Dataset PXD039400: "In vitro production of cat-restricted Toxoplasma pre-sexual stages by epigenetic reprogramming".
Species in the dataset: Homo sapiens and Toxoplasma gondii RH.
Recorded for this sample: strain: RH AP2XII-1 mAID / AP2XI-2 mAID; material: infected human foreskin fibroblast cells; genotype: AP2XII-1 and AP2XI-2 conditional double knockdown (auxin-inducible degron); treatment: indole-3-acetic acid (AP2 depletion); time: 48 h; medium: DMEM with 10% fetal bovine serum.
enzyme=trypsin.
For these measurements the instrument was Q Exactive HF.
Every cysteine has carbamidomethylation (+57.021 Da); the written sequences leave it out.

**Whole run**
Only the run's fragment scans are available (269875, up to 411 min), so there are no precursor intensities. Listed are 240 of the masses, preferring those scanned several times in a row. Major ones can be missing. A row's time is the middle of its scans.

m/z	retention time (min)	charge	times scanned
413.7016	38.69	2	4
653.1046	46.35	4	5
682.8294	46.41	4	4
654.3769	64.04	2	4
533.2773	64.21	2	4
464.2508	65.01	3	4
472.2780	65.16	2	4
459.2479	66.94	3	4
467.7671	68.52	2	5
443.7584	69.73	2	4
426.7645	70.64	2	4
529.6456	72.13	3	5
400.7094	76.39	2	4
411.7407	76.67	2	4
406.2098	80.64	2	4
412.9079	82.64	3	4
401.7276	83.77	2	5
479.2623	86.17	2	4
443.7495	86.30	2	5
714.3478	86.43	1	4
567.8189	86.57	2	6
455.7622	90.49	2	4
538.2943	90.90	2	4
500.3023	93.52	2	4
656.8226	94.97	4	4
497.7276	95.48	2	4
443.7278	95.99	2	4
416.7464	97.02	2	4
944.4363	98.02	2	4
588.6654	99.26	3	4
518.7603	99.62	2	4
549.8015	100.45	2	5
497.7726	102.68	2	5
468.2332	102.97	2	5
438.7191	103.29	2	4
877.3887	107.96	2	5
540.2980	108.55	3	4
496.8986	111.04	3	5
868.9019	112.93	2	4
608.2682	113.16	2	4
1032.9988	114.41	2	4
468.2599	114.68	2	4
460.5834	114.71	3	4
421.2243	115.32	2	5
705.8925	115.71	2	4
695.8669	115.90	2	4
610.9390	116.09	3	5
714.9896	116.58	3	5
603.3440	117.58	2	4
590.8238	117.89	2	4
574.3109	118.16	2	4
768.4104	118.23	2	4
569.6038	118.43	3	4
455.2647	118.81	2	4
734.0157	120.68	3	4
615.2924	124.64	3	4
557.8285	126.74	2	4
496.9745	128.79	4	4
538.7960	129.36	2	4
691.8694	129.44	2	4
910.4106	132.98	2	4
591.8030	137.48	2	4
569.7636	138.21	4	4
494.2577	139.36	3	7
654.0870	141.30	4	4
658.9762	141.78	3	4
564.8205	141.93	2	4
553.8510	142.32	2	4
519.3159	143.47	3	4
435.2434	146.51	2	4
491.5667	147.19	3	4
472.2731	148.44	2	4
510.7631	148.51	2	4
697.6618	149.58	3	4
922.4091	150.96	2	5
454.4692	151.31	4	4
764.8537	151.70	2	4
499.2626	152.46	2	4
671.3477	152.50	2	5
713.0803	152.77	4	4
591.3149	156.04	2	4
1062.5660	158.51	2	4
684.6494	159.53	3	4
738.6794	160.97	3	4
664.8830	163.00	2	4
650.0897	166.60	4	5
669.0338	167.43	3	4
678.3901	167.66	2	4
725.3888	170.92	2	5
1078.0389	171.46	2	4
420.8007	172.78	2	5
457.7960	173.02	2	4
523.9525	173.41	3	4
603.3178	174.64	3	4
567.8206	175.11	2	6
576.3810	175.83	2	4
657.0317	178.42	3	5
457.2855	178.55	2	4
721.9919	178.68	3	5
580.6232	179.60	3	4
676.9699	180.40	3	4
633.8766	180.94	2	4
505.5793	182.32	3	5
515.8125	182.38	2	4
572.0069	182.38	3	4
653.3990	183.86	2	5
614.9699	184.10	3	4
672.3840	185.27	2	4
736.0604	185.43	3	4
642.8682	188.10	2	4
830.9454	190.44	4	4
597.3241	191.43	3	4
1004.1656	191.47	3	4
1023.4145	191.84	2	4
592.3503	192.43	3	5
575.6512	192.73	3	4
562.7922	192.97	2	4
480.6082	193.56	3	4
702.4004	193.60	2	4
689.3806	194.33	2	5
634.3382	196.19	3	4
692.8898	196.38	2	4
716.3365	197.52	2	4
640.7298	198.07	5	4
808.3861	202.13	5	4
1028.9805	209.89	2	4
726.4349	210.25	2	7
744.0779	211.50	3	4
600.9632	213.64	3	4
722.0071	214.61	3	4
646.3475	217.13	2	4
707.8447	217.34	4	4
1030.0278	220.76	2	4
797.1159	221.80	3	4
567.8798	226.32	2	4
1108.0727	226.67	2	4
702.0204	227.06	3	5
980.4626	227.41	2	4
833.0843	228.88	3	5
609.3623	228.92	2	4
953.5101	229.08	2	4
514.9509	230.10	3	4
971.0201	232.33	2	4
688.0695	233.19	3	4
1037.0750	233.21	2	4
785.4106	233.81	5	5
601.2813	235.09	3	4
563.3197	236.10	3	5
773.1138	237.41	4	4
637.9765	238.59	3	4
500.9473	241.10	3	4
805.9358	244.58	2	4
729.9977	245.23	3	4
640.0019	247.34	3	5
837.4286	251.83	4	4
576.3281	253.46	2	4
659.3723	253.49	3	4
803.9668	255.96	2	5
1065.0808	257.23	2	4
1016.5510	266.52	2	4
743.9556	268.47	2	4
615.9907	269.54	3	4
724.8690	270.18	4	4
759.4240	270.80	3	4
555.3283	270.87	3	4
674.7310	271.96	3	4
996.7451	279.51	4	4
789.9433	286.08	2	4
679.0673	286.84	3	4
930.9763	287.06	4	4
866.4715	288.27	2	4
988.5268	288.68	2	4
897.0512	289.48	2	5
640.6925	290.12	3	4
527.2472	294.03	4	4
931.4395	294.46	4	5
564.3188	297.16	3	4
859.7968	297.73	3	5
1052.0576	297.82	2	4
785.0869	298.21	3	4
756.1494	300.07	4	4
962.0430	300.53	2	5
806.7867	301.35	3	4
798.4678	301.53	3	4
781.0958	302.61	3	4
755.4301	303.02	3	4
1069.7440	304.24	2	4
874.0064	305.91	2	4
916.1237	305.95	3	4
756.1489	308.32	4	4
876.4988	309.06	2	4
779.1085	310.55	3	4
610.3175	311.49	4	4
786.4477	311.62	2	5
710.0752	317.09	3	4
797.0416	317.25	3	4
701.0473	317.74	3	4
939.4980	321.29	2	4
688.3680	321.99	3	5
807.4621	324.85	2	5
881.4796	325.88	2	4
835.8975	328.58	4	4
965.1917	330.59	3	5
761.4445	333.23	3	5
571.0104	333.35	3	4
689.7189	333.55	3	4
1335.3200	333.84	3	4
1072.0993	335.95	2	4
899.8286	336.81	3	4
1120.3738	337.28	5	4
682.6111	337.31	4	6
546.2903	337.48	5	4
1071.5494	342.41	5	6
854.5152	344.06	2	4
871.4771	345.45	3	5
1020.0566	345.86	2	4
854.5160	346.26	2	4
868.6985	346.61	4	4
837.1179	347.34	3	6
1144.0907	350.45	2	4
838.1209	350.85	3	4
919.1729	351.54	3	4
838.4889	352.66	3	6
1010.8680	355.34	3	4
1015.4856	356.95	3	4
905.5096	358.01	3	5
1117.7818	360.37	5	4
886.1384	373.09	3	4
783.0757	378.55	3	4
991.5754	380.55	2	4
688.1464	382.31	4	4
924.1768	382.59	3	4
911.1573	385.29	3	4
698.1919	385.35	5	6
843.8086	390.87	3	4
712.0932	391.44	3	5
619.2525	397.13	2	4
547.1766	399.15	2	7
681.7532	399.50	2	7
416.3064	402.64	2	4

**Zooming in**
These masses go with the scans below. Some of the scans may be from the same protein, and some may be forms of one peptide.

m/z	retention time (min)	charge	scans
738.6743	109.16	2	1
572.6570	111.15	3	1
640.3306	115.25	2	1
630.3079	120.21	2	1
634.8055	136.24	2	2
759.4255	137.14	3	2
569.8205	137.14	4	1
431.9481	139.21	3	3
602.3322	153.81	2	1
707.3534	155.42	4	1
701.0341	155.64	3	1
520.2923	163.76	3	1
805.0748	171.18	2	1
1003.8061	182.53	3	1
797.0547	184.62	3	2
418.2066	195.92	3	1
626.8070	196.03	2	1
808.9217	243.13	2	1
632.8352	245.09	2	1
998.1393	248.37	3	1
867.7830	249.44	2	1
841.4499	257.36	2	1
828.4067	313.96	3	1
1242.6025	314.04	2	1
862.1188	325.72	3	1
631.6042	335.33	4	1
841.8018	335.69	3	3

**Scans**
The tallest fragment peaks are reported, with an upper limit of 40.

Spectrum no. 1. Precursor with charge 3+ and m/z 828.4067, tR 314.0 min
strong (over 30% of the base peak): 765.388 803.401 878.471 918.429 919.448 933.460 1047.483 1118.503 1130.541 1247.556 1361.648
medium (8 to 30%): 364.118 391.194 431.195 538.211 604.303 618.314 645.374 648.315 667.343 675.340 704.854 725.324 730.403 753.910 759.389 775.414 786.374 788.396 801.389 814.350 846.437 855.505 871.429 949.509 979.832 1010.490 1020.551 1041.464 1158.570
Interpretation: MYWGIYPVLLEAEDQANVESR [firm]
Assignments: 1047.48: y9, 1247.56: y11, 918.43: y8, 1118.50: y10, 803.40: y7, 1010.49: b8, 675.34: y6, 786.37: y7-NH3, 604.30: y5, 814.35: b6, 391.19: y3, 538.21: b4

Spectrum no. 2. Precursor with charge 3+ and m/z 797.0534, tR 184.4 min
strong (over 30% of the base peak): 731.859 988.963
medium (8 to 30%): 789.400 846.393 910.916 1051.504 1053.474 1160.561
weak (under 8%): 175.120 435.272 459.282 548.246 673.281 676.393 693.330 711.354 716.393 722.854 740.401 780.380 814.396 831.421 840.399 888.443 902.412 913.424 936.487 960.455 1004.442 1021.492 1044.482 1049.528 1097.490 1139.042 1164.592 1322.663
Interpretation: LGIEGVENDPSFWELEDQRR [good]
Assignments: 731.86: y11++, 988.96: y16++, 910.92: y14++, 1053.47: y17++, 846.39: y13++, 722.85: y11-H2O++, 1044.48: y17-H2O++, 960.46: y15++, 902.41: y14-NH3++, 459.28: y3, 780.38: y12-H2O++, 175.12: y1

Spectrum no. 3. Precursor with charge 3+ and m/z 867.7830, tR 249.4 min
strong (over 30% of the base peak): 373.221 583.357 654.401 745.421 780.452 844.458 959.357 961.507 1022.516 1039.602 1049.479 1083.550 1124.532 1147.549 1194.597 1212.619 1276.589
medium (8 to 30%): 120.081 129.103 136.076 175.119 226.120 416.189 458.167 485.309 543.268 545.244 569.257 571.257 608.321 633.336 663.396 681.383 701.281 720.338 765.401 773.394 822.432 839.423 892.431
Interpretation: EAGKPVVVATQMLESMM(ox)QAPLPTR via the M+1 peak [tentative] / EAGKPVVVATQMLESM(ox)MQAPLPTR via the M+1 peak [speculative] / EAGKPVVVATQ(deam)MLESM(ox)MQAPLPTR [speculative]
Assignments (best match): 1083.55: y10-CH4SO, 583.36: y5, 1276.59: y11, 1147.55: y10, 373.22: y3, 1194.60: b12-NH3, 780.45: b8, 654.40: y6, 175.12: y1, 681.38: b7

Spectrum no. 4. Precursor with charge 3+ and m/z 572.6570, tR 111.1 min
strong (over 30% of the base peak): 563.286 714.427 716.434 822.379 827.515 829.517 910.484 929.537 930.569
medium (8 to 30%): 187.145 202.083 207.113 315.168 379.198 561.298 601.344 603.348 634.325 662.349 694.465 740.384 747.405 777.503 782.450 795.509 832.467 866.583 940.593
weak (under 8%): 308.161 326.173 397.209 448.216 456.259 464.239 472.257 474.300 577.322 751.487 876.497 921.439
Interpretation: LTRPILTVCTLESGR [good]
Assignments: 822.38: y7, 777.50: b7-H2O, 795.51: b7, 662.35: y6, 561.30: y5, 187.15: a2, 694.47: b6, 921.44: y8, 448.22: y4

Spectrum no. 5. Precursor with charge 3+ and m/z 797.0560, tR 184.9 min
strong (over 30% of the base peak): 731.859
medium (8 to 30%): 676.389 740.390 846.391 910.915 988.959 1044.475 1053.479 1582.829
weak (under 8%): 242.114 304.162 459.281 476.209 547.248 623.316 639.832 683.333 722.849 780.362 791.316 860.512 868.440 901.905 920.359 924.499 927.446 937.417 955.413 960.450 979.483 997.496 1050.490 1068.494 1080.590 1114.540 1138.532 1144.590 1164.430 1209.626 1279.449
Same precursor as scan 2. Recurring here: scan 2's y3, y11++, y13++, y14++, y15++, y16++ and y17++.
Interpretation: LGIEGVENDPSFWELEDQRR [good]
Assignments: 731.86: y11++, 988.96: y16++, 910.92: y14++, 1053.48: y17++, 846.39: y13++, 1044.48: y17-H2O++, 901.91: y14-H2O++, 722.85: y11-H2O++, 960.45: y15++, 1138.53: y19++, 1114.54: y8-NH3, 927.45: b9, 459.28: y3, 683.33: y10++, 780.36: y12-H2O++

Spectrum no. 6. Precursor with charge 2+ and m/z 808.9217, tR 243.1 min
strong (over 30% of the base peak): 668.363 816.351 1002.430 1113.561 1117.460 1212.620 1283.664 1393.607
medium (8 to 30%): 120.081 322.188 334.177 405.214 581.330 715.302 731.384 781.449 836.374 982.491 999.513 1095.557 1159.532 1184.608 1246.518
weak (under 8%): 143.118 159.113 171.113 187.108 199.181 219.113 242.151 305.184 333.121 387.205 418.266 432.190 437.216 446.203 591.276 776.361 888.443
Interpretation: VSFADSFGFNLVSVK [tentative]
Assignments: 1212.62: y11, 1283.66: y12, 334.18: b3, 120.08: imm F, 405.21: b4, 159.11: a2, 187.11: b2, 387.21: b4-H2O

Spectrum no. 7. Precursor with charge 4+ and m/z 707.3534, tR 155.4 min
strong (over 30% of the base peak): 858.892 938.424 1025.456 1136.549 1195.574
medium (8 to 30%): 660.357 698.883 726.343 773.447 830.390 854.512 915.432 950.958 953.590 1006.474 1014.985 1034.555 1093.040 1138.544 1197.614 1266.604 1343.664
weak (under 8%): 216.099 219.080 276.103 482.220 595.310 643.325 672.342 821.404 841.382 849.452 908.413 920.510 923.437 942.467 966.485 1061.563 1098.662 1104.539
Interpretation: APVSSLSGVQALGPHDFTLCAEREER [good]
Assignments: 858.89: y14++, 1136.55: y20++, 950.96: y16++, 1197.61: b23++, 1014.99: y17++, 915.43: y15++, 1006.47: y17-NH3++, 830.39: y13++, 1093.04: y19++
Likely also present: M(ox)AGLSPDMIFCR, charge 2, m/z 707.32; its peaks: 219.08: b2, 276.10: b3, 482.22: y3, 595.31: y4, 726.34: y5, 938.42: y7, 1025.46: y8, 1138.54: y9, 1195.57: y10, 1266.60: y11

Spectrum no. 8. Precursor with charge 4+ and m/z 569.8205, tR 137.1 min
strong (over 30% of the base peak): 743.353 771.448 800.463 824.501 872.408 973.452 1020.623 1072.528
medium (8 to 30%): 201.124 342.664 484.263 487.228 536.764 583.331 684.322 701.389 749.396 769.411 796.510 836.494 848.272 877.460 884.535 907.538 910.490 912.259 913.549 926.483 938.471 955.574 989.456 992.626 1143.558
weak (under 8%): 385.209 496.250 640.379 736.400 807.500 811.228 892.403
Interpretation: LATLRPTAPVLAVTECVHTAR [firm]
Assignments: 973.45: y8, 1020.62: b10, 824.50: b8, 872.41: y7, 1072.53: y9, 743.35: y6, 992.63: a10, 796.51: a8, 1143.56: y10, 484.26: y4, 487.23: y8++, 701.39: b20+++, 201.12: int VT, 536.76: y9++, 583.33: y5
Likely also present: FRHENIIGINDIIR, charge 3, m/z 570.65; its peaks: 684.32: b5, 800.46: y7, 910.49: b7, 913.55: y8

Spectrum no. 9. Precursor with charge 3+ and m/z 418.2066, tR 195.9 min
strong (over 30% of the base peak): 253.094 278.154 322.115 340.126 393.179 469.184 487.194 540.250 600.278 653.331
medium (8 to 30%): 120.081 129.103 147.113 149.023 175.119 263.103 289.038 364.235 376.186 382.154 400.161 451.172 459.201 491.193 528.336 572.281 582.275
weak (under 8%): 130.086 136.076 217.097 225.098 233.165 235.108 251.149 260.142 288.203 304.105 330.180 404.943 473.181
Interpretation: DHSFLLFDMK [firm]
Assignments: 540.25: y4, 469.18: b4-H2O, 487.19: b4, 600.28: b5, 340.13: b3, 278.15: y2, 653.33: y5, 322.12: b3-H2O, 253.09: b2, 393.18: y3, 120.08: imm F, 572.28: a5, 376.19: int LFD, 459.20: a4, 147.11: y1, 129.10: y1-H2O, 263.10: int FD, 260.14: y2-H2O, 130.09: y1-NH3, 225.10: a2, 235.11: int SF, 217.10: int SF-H2O

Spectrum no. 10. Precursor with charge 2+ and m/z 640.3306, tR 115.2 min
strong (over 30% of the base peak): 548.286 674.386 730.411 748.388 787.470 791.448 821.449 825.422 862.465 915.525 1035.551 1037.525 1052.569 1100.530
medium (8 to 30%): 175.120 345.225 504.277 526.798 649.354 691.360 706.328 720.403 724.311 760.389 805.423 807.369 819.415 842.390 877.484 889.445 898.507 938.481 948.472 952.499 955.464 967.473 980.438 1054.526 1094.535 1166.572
Interpretation: LESEFGITIDR [firm]
Assignments: 1037.53: y9, 674.39: y6, 821.45: y7, 1166.57: y10, 175.12: y1, 504.28: y4

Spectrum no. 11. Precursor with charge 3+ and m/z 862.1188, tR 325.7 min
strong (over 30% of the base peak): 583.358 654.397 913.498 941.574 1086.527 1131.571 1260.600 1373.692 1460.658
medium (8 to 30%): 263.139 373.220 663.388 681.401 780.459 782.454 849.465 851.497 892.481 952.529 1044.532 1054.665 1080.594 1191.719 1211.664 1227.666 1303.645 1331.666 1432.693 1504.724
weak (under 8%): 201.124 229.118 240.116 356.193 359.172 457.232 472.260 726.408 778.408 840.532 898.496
Interpretation: EAGKPVVVATQMLESMMQAPLPTR [firm]
Assignments: 1260.60: y11, 913.50: y8, 1131.57: y10, 583.36: y5, 1373.69: y12, 654.40: y6, 782.45: y7, 1504.72: y13, 1044.53: y9, 780.46: b8, 851.50: b9, 373.22: y3, 1211.66: b12, 663.39: b7-H2O, 1080.59: b11, 681.40: b7, 952.53: b10, 356.19: y3-NH3

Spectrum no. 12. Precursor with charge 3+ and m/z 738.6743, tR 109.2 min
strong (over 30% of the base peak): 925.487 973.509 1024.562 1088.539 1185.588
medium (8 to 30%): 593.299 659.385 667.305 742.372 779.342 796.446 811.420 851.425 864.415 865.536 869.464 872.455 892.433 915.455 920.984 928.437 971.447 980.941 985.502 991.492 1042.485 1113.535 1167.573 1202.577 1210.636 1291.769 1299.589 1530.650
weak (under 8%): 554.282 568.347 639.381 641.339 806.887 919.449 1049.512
Interpretation: TEQGADESDAWVEHTAAAVAR [firm]
Assignments: 925.49: y9, 1024.56: y10, 1210.64: y11, 796.45: y8, 659.39: y7, 864.42: y16++, 928.44: y18++, 742.37: y14++, 806.89: y15++, 641.34: y12++

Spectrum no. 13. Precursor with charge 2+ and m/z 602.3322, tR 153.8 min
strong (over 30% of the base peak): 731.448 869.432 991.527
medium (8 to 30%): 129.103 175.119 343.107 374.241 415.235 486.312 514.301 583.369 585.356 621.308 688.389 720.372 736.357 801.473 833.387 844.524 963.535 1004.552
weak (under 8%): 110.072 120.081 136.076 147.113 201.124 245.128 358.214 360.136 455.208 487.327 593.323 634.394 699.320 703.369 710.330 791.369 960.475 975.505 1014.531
Interpretation: QACLPFLGVAK [firm]
Assignments: 731.45: y7, 869.43: b8-H2O, 343.11: b3-NH3, 415.24: int PFLG, 844.52: y8, 514.30: int PFLGV, 374.24: y4, 1004.55: y9, 129.10: y1-H2O, 120.08: imm F, 487.33: y5, 699.32: b6-H2O, 455.21: b4-H2O, 593.32: parent-H2O++, 245.13: int PF, 358.21: int LPF, 147.11: y1, 360.14: b3, 634.39: y6, 201.12: y2-NH3

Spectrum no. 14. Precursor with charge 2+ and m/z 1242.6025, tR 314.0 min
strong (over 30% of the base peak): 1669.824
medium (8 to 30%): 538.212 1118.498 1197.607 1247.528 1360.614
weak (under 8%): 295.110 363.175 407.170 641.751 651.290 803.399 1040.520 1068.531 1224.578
Interpretation: MYWGIYPVLLEAEDQANVESR via the M+1 peak [good]
Assignments: 1669.82: y15, 1118.50: y10, 1360.61: y12, 1247.53: y11, 538.21: b4, 803.40: y7, 651.29: b5, 295.11: b2, 407.17: int YWG

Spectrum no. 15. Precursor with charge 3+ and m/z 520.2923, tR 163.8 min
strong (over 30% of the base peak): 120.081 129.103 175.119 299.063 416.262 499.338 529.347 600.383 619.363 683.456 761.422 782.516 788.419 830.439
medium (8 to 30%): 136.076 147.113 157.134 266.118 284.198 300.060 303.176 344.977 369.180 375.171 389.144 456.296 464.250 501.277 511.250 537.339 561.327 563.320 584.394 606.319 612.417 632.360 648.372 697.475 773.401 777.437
Interpretation: AIVVFGENEALLQR [firm]
Assignments: 529.35: y4, 600.38: y5, 416.26: y3, 120.08: imm F, 175.12: y1, 830.44: b8, 303.18: y2, 157.13: a2, 284.20: b3

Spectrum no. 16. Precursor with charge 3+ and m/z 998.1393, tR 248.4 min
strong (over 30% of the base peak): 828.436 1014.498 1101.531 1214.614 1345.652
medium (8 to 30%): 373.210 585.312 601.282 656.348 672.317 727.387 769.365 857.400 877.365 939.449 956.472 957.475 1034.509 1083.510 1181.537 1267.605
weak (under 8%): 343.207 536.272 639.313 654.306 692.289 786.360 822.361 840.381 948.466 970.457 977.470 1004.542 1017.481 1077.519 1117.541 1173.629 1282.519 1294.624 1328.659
Interpretation: AEVSDVANAVYDGADAVMLSGETAAGNAPAR [firm]
Assignments: 1101.53: y12, 1014.50: y11, 1345.65: y14, 1214.61: y13, 828.44: y9, 957.48: y10, 857.40: b9, 656.35: y7, 585.31: y6, 727.39: y8, 956.47: b10, 1083.51: y12-H2O, 672.32: b7, 939.45: b10-NH3, 601.28: b6, 786.36: b8, 343.21: y3, 840.38: b9-NH3, 654.31: b7-H2O

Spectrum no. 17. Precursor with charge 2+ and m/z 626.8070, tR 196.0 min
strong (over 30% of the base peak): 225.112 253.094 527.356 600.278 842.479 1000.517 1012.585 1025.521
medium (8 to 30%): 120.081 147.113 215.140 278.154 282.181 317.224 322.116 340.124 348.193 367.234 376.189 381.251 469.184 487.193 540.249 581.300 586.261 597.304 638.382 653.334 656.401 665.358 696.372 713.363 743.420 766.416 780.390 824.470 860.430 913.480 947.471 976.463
Same neutral mass as scan 9, in a different charge state and at about the same time. Recurring here: scan 9's b2, b3, b4, b5, y1, y2, y4 and y5.
Interpretation: DHSFLLFDMK [firm]
Assignments: 1000.52: y8, 253.09: b2, 600.28: b5, 540.25: y4, 278.15: y2, 766.42: y6, 713.36: b6, 913.48: y7, 653.33: y5, 348.19: int SFL, 469.18: b4-H2O, 322.12: b3-H2O, 340.12: b3, 487.19: b4, 147.11: y1, 860.43: b7, 376.19: int LFD, 120.08: imm F

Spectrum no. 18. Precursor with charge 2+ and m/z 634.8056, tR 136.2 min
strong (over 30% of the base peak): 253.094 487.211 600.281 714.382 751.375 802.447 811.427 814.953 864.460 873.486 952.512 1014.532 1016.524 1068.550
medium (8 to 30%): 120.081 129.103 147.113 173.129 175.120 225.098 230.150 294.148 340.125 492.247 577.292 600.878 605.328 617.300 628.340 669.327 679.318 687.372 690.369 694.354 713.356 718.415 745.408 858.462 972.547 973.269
Compared with scan 17, the neutral mass is about 16.00 Da heavier. The peaks in common include scan 17's b2, b3, b5, b6 and y1. Moved by the same mass: scan 17's y2 to 294.15, y5 to 669.33, y8 to 1016.52.
Interpretation: DHSFLLFDM(ox)K [firm]
Assignments: 952.51: y8-CH4SO, 253.09: b2, 1016.52: y8, 600.28: b5, 713.36: b6, 605.33: y5-CH4SO, 294.15: y2, 492.25: y4-CH4SO, 669.33: y5, 129.10: y1-H2O, 577.29: y9++, 340.13: b3, 718.42: y6-CH4SO, 120.08: imm F, 230.15: y2-CH4SO, 147.11: y1, 225.10: a2

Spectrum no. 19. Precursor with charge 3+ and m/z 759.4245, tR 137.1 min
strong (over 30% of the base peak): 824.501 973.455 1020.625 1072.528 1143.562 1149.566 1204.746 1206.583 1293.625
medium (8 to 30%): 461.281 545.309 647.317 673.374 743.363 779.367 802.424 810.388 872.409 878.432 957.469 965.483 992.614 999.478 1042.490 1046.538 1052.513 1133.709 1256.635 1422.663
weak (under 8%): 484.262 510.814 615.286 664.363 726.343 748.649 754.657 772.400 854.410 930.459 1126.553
The same neutral mass as scan 8, in a different charge state and at about the same time. Recurring here: that scan's b8, b10, y4, y6, y7, y8, y9 and y10.
Interpretation: LATLRPTAPVLAVTECVHTAR [good]
Assignments: 973.46: y8, 1020.63: b10, 1072.53: y9, 1143.56: y10, 824.50: b8, 1204.75: b12, 872.41: y7, 743.36: y6, 1133.71: b11, 461.28: b9++, 1256.64: y11, 484.26: y4, 510.81: b10++, 726.34: y6-NH3

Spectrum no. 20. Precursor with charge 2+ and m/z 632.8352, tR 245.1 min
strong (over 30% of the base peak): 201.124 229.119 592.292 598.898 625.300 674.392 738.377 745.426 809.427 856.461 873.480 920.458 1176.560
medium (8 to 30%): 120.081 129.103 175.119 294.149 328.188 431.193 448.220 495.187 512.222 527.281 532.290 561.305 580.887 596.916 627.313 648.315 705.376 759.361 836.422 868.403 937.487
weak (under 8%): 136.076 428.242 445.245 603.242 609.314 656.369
Interpretation: DLVQALLW(diox)M(ox)K [good]
Assignments: 745.43: y6-CH4SO, 809.43: y6, 625.30: y4, 674.39: y5-CH4SO, 920.46: y7-NH3, 201.12: a2, 229.12: b2, 738.38: y5, 873.48: y7-CH4SO, 495.19: y3-NH3, 937.49: y7, 561.31: y4-CH4SO, 448.22: y3-CH4SO, 512.22: y3, 527.28: b5, 129.10: y1-H2O, 328.19: b3, 294.15: y2, 445.25: int LLW(diox)

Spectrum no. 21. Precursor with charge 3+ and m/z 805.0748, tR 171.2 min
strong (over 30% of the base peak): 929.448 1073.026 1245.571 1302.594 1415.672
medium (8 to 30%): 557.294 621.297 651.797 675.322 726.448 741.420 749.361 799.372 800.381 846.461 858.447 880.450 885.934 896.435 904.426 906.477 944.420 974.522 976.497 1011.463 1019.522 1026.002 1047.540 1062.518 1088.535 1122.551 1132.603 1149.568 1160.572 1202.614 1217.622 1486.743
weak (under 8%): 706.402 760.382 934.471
Interpretation: APVSSLSGVQALGPHDFTLCAER via the M+1 peak [firm]
Assignments: 1302.59: y11, 1073.03: y20++, 1245.57: y10, 1415.67: y12, 929.45: y17++, 1011.46: y8, 1122.55: y21++, 896.44: y7, 885.93: y16++, 1019.52: b20++, 799.37: y14-NH3++, 651.80: y11++, 749.36: y6

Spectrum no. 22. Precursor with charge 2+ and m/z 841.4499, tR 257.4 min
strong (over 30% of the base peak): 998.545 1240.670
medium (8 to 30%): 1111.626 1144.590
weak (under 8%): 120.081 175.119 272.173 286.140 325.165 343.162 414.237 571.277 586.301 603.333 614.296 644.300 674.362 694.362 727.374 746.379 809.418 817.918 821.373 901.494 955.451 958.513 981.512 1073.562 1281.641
Interpretation: GDLGVELPNIAW(diox)LPR [good]
Assignments: 998.55: y8, 1240.67: y10, 1111.63: y9, 586.30: y4-NH3, 674.36: y5, 981.51: y8-NH3, 901.49: y7, 571.28: b6, 286.14: b3, 614.30: int PNIAW(diox), 343.16: b4, 272.17: y2, 603.33: y4, 175.12: y1

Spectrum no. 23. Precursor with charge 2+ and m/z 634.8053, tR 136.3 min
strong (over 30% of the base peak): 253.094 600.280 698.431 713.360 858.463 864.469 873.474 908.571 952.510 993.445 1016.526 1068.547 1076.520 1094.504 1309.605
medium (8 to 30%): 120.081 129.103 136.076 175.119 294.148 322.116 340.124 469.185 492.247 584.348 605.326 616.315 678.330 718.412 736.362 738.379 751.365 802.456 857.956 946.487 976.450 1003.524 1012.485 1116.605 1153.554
Same precursor as scan 18 and at about the same time. Recurring here: scan 18's b2, b3, b5, b6, y2 and y8.
Interpretation: DHSFLLFDM(ox)K [firm]
Assignments: 952.51: y8-CH4SO, 253.09: b2, 600.28: b5, 1016.53: y8, 713.36: b6, 1153.55: y9, 129.10: y1-H2O, 294.15: y2, 718.41: y6-CH4SO, 492.25: y4-CH4SO, 120.08: imm F, 469.19: b4-H2O, 605.33: y5-CH4SO, 340.12: b3, 322.12: b3-H2O

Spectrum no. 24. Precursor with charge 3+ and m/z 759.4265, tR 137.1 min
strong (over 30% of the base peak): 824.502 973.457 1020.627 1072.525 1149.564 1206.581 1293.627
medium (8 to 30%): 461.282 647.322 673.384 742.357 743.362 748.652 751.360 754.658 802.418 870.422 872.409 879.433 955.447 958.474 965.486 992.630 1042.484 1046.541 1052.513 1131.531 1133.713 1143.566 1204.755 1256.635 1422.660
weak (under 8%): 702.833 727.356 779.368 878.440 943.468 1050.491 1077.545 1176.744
The same neutral mass as scan 8, in a different charge state and at about the same time. The peaks in common include scan 8's b8, b10, y6, y7, y8, y9 and y10.
Interpretation: LATLRPTAPVLAVTECVHTAR [good]
Assignments: 973.46: y8, 1020.63: b10, 1072.53: y9, 824.50: b8, 1143.57: y10, 1204.76: b12, 872.41: y7, 743.36: y6, 1256.64: y11, 1133.71: b11, 992.63: a10, 955.45: y8-H2O, 461.28: b9++, 1176.74: a12

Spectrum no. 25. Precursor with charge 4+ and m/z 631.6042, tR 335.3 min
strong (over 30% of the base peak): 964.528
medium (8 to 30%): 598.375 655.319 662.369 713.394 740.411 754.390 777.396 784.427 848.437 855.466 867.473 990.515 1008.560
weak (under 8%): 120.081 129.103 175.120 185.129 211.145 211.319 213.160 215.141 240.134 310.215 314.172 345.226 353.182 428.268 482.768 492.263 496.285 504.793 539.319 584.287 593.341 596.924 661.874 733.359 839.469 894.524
Interpretation: IEKPIALENIAEIVAAADGIM(ox)VAR [good]
Assignments: 990.52: y10, 713.39: y7-CH4SO, 848.44: y8, 777.40: y7, 662.37: y6, 894.52: b8, 492.26: y4, 504.79: b9++, 175.12: y1, 345.23: y3, 496.29: b9-NH3++, 314.17: int ALE, 215.14: a2

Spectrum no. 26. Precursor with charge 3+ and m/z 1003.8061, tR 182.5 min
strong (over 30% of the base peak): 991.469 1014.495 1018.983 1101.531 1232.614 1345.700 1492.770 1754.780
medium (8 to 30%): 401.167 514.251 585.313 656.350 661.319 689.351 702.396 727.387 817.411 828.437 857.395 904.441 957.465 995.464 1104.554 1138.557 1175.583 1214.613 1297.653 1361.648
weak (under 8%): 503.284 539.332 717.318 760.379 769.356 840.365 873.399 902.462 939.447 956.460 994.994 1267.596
Interpretation: AEVSDVANAVYDGADAVM(ox)LSGETAAGNAPAR via the M+1 peak [good]
Assignments: 1101.53: y12, 1014.50: y11, 1214.61: y13, 828.44: y9, 1297.65: y14-CH4SO, 857.40: b9, 957.47: y10, 656.35: y7, 727.39: y8, 585.31: y6, 1361.65: y14, 939.45: b10-NH3, 840.37: b9-NH3, 956.46: b10

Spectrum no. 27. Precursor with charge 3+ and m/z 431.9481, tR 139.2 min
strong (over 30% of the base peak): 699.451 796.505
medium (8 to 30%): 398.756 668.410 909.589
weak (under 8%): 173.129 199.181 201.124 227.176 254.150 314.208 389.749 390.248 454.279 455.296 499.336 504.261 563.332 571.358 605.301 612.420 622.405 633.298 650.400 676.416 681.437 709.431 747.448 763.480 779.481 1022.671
Interpretation: ASLLLPSLRPVK [firm]
Assignments: 796.51: y7, 699.45: y6, 398.76: y7++, 909.59: y8, 779.48: y7-NH3, 612.42: y5, 650.40: int PSLRPV, 455.30: y8++, 199.18: int LL-CO, 454.28: int PSLR, 1022.67: y9, 227.18: int LL, 681.44: y6-H2O, 173.13: int SL-CO, 499.34: y4, 314.21: int SLL, 254.15: b3-H2O, 201.12: int SL, 389.75: y7-H2O++

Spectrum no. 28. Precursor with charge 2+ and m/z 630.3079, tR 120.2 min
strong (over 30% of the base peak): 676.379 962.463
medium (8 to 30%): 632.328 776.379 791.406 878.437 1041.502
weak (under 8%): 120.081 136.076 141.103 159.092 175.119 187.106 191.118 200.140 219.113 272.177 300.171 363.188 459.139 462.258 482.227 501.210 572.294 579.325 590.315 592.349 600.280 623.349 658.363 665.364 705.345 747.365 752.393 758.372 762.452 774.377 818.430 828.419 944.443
Interpretation: AFYSDPSFLGR [firm]
Assignments: 676.38: y6, 1041.50: y9, 878.44: y8, 791.41: y7, 136.08: imm Y, 191.12: a2, 658.36: y6-H2O, 120.08: imm F, 579.33: y5, 219.11: b2, 774.38: y7-NH3, 175.12: y1

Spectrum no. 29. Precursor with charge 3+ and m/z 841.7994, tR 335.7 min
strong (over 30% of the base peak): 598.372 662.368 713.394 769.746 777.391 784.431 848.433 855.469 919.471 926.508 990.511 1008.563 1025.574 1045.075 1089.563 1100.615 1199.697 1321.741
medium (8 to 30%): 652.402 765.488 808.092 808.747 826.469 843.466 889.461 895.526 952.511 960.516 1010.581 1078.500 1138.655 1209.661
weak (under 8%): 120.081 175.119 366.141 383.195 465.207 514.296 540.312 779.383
The same neutral mass as scan 25, in a different charge state and at about the same time. Shared peaks include that scan's y1, y6, y7, y8 and y10.
Interpretation: IEKPIALENIAEIVAAADGIM(ox)VAR [good]
Assignments: 990.51: y10, 926.51: y10-CH4SO, 919.47: y9, 1321.74: b12, 855.47: y9-CH4SO, 1008.56: b9, 784.43: y8-CH4SO, 848.43: y8, 1089.56: y11, 1025.57: y11-CH4SO, 777.39: y7, 598.37: y6-CH4SO, 662.37: y6, 713.39: y7-CH4SO, 1138.66: y12-CH4SO, 652.40: b6, 765.49: b7, 175.12: y1

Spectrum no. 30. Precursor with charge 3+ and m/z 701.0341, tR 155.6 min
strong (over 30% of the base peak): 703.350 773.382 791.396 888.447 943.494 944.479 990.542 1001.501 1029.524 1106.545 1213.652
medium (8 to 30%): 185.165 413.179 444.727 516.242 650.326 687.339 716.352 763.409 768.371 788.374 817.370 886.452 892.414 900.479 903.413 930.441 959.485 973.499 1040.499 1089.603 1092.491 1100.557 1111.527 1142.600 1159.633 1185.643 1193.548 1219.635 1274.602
Interpretation: LVLTSRDDELAPWETVEK [good]
Assignments: 888.45: y7, 1029.52: b9, 773.38: y6-H2O, 1213.65: b11, 791.40: y6, 900.48: b8, 1142.60: b10, 1185.64: a11, 444.73: y7++, 959.49: y8, 185.17: a2, 413.18: int PWE

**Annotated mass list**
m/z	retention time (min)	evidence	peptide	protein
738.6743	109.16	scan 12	TEQGADESDAWVEHTAAAVAR	pyruvate kinase (A0A7J6KDP8)
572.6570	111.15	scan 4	LTRPILTVCTLESGR	pyruvate kinase (A0A7J6KDP8)
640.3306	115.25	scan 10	LESEFGITIDR	Uncharacterized protein (A0A125YUK4)
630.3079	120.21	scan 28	AFYSDPSFLGR	Uncharacterized protein (A0A125YUK4)
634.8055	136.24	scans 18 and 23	DHSFLLFDM(ox)K	Uncharacterized protein (A0A125YUK4)
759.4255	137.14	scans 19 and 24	LATLRPTAPVLAVTECVHTAR	pyruvate kinase (A0A7J6KDP8)
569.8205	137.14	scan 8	LATLRPTAPVLAVTECVHTAR	pyruvate kinase (A0A7J6KDP8)
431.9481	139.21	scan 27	ASLLLPSLRPVK	Uncharacterized protein (A0A125YUK4)
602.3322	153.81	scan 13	QACLPFLGVAK	Uncharacterized protein (A0A125YUK4)
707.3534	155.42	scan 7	APVSSLSGVQALGPHDFTLCAEREER	Uncharacterized protein (A0A125YUK4)
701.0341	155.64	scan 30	LVLTSRDDELAPWETVEK	Uncharacterized protein (A0A125YUK4)
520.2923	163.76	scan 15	AIVVFGENEALLQR	pyruvate kinase (A0A7J6KDP8)
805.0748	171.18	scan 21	APVSSLSGVQALGPHDFTLCAER via the M+1 peak	Uncharacterized protein (A0A125YUK4)
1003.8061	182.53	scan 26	AEVSDVANAVYDGADAVM(ox)LSGETAAGNAPAR via the M+1 peak	pyruvate kinase (A0A7J6KDP8)
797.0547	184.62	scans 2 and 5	LGIEGVENDPSFWELEDQRR	pyruvate kinase (A0A7J6KDP8)
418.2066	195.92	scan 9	DHSFLLFDMK	Uncharacterized protein (A0A125YUK4)
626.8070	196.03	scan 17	DHSFLLFDMK	Uncharacterized protein (A0A125YUK4)
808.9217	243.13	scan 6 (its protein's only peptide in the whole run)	VSFADSFGFNLVSVK (only a guess)	PPP1R3A, if the peptide is right (rests on one peptide)
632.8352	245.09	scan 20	DLVQALLW(diox)M(ox)K	Uncharacterized protein (A0A125YUK4)
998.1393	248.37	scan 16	AEVSDVANAVYDGADAVMLSGETAAGNAPAR	pyruvate kinase (A0A7J6KDP8)
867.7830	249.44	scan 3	EAGKPVVVATQMLESMM(ox)QAPLPTR via the M+1 peak (modification uncertain)	pyruvate kinase (A0A7J6KDP8)
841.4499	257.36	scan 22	GDLGVELPNIAW(diox)LPR	pyruvate kinase (A0A7J6KDP8)
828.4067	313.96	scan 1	MYWGIYPVLLEAEDQANVESR	pyruvate kinase (A0A7J6KDP8)
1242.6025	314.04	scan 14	MYWGIYPVLLEAEDQANVESR via the M+1 peak	pyruvate kinase (A0A7J6KDP8)
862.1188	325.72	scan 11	EAGKPVVVATQMLESMMQAPLPTR	pyruvate kinase (A0A7J6KDP8)
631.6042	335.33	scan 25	IEKPIALENIAEIVAAADGIM(ox)VAR	pyruvate kinase (A0A7J6KDP8)
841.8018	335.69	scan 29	IEKPIALENIAEIVAAADGIM(ox)VAR	pyruvate kinase (A0A7J6KDP8)

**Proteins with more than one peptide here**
- Scans 1, 2, 3, 4, 5, 8, 11, 12, 14, 15, 16, 19, 22, 24, 25, 26 and 29: 10 peptides of pyruvate kinase (TGRH88_003130, A0A7J6KDP8, Toxoplasma gondii). These scans cover residues 625-663, 674-728, 735-754, 836-856, 862-896, 900-920 and 974-988 of its 988 residues.
- Scans 7, 9, 10, 13, 17, 18, 20, 21, 23, 27, 28 and 30: 9 peptides of Uncharacterized protein (TGVEG_256840, A0A125YUK4, Toxoplasma gondii). These scans cover residues 426-436, 443-452, 508-517, 548-558, 609-620, 622-639, 678-688 and 698-723 of its 764 residues.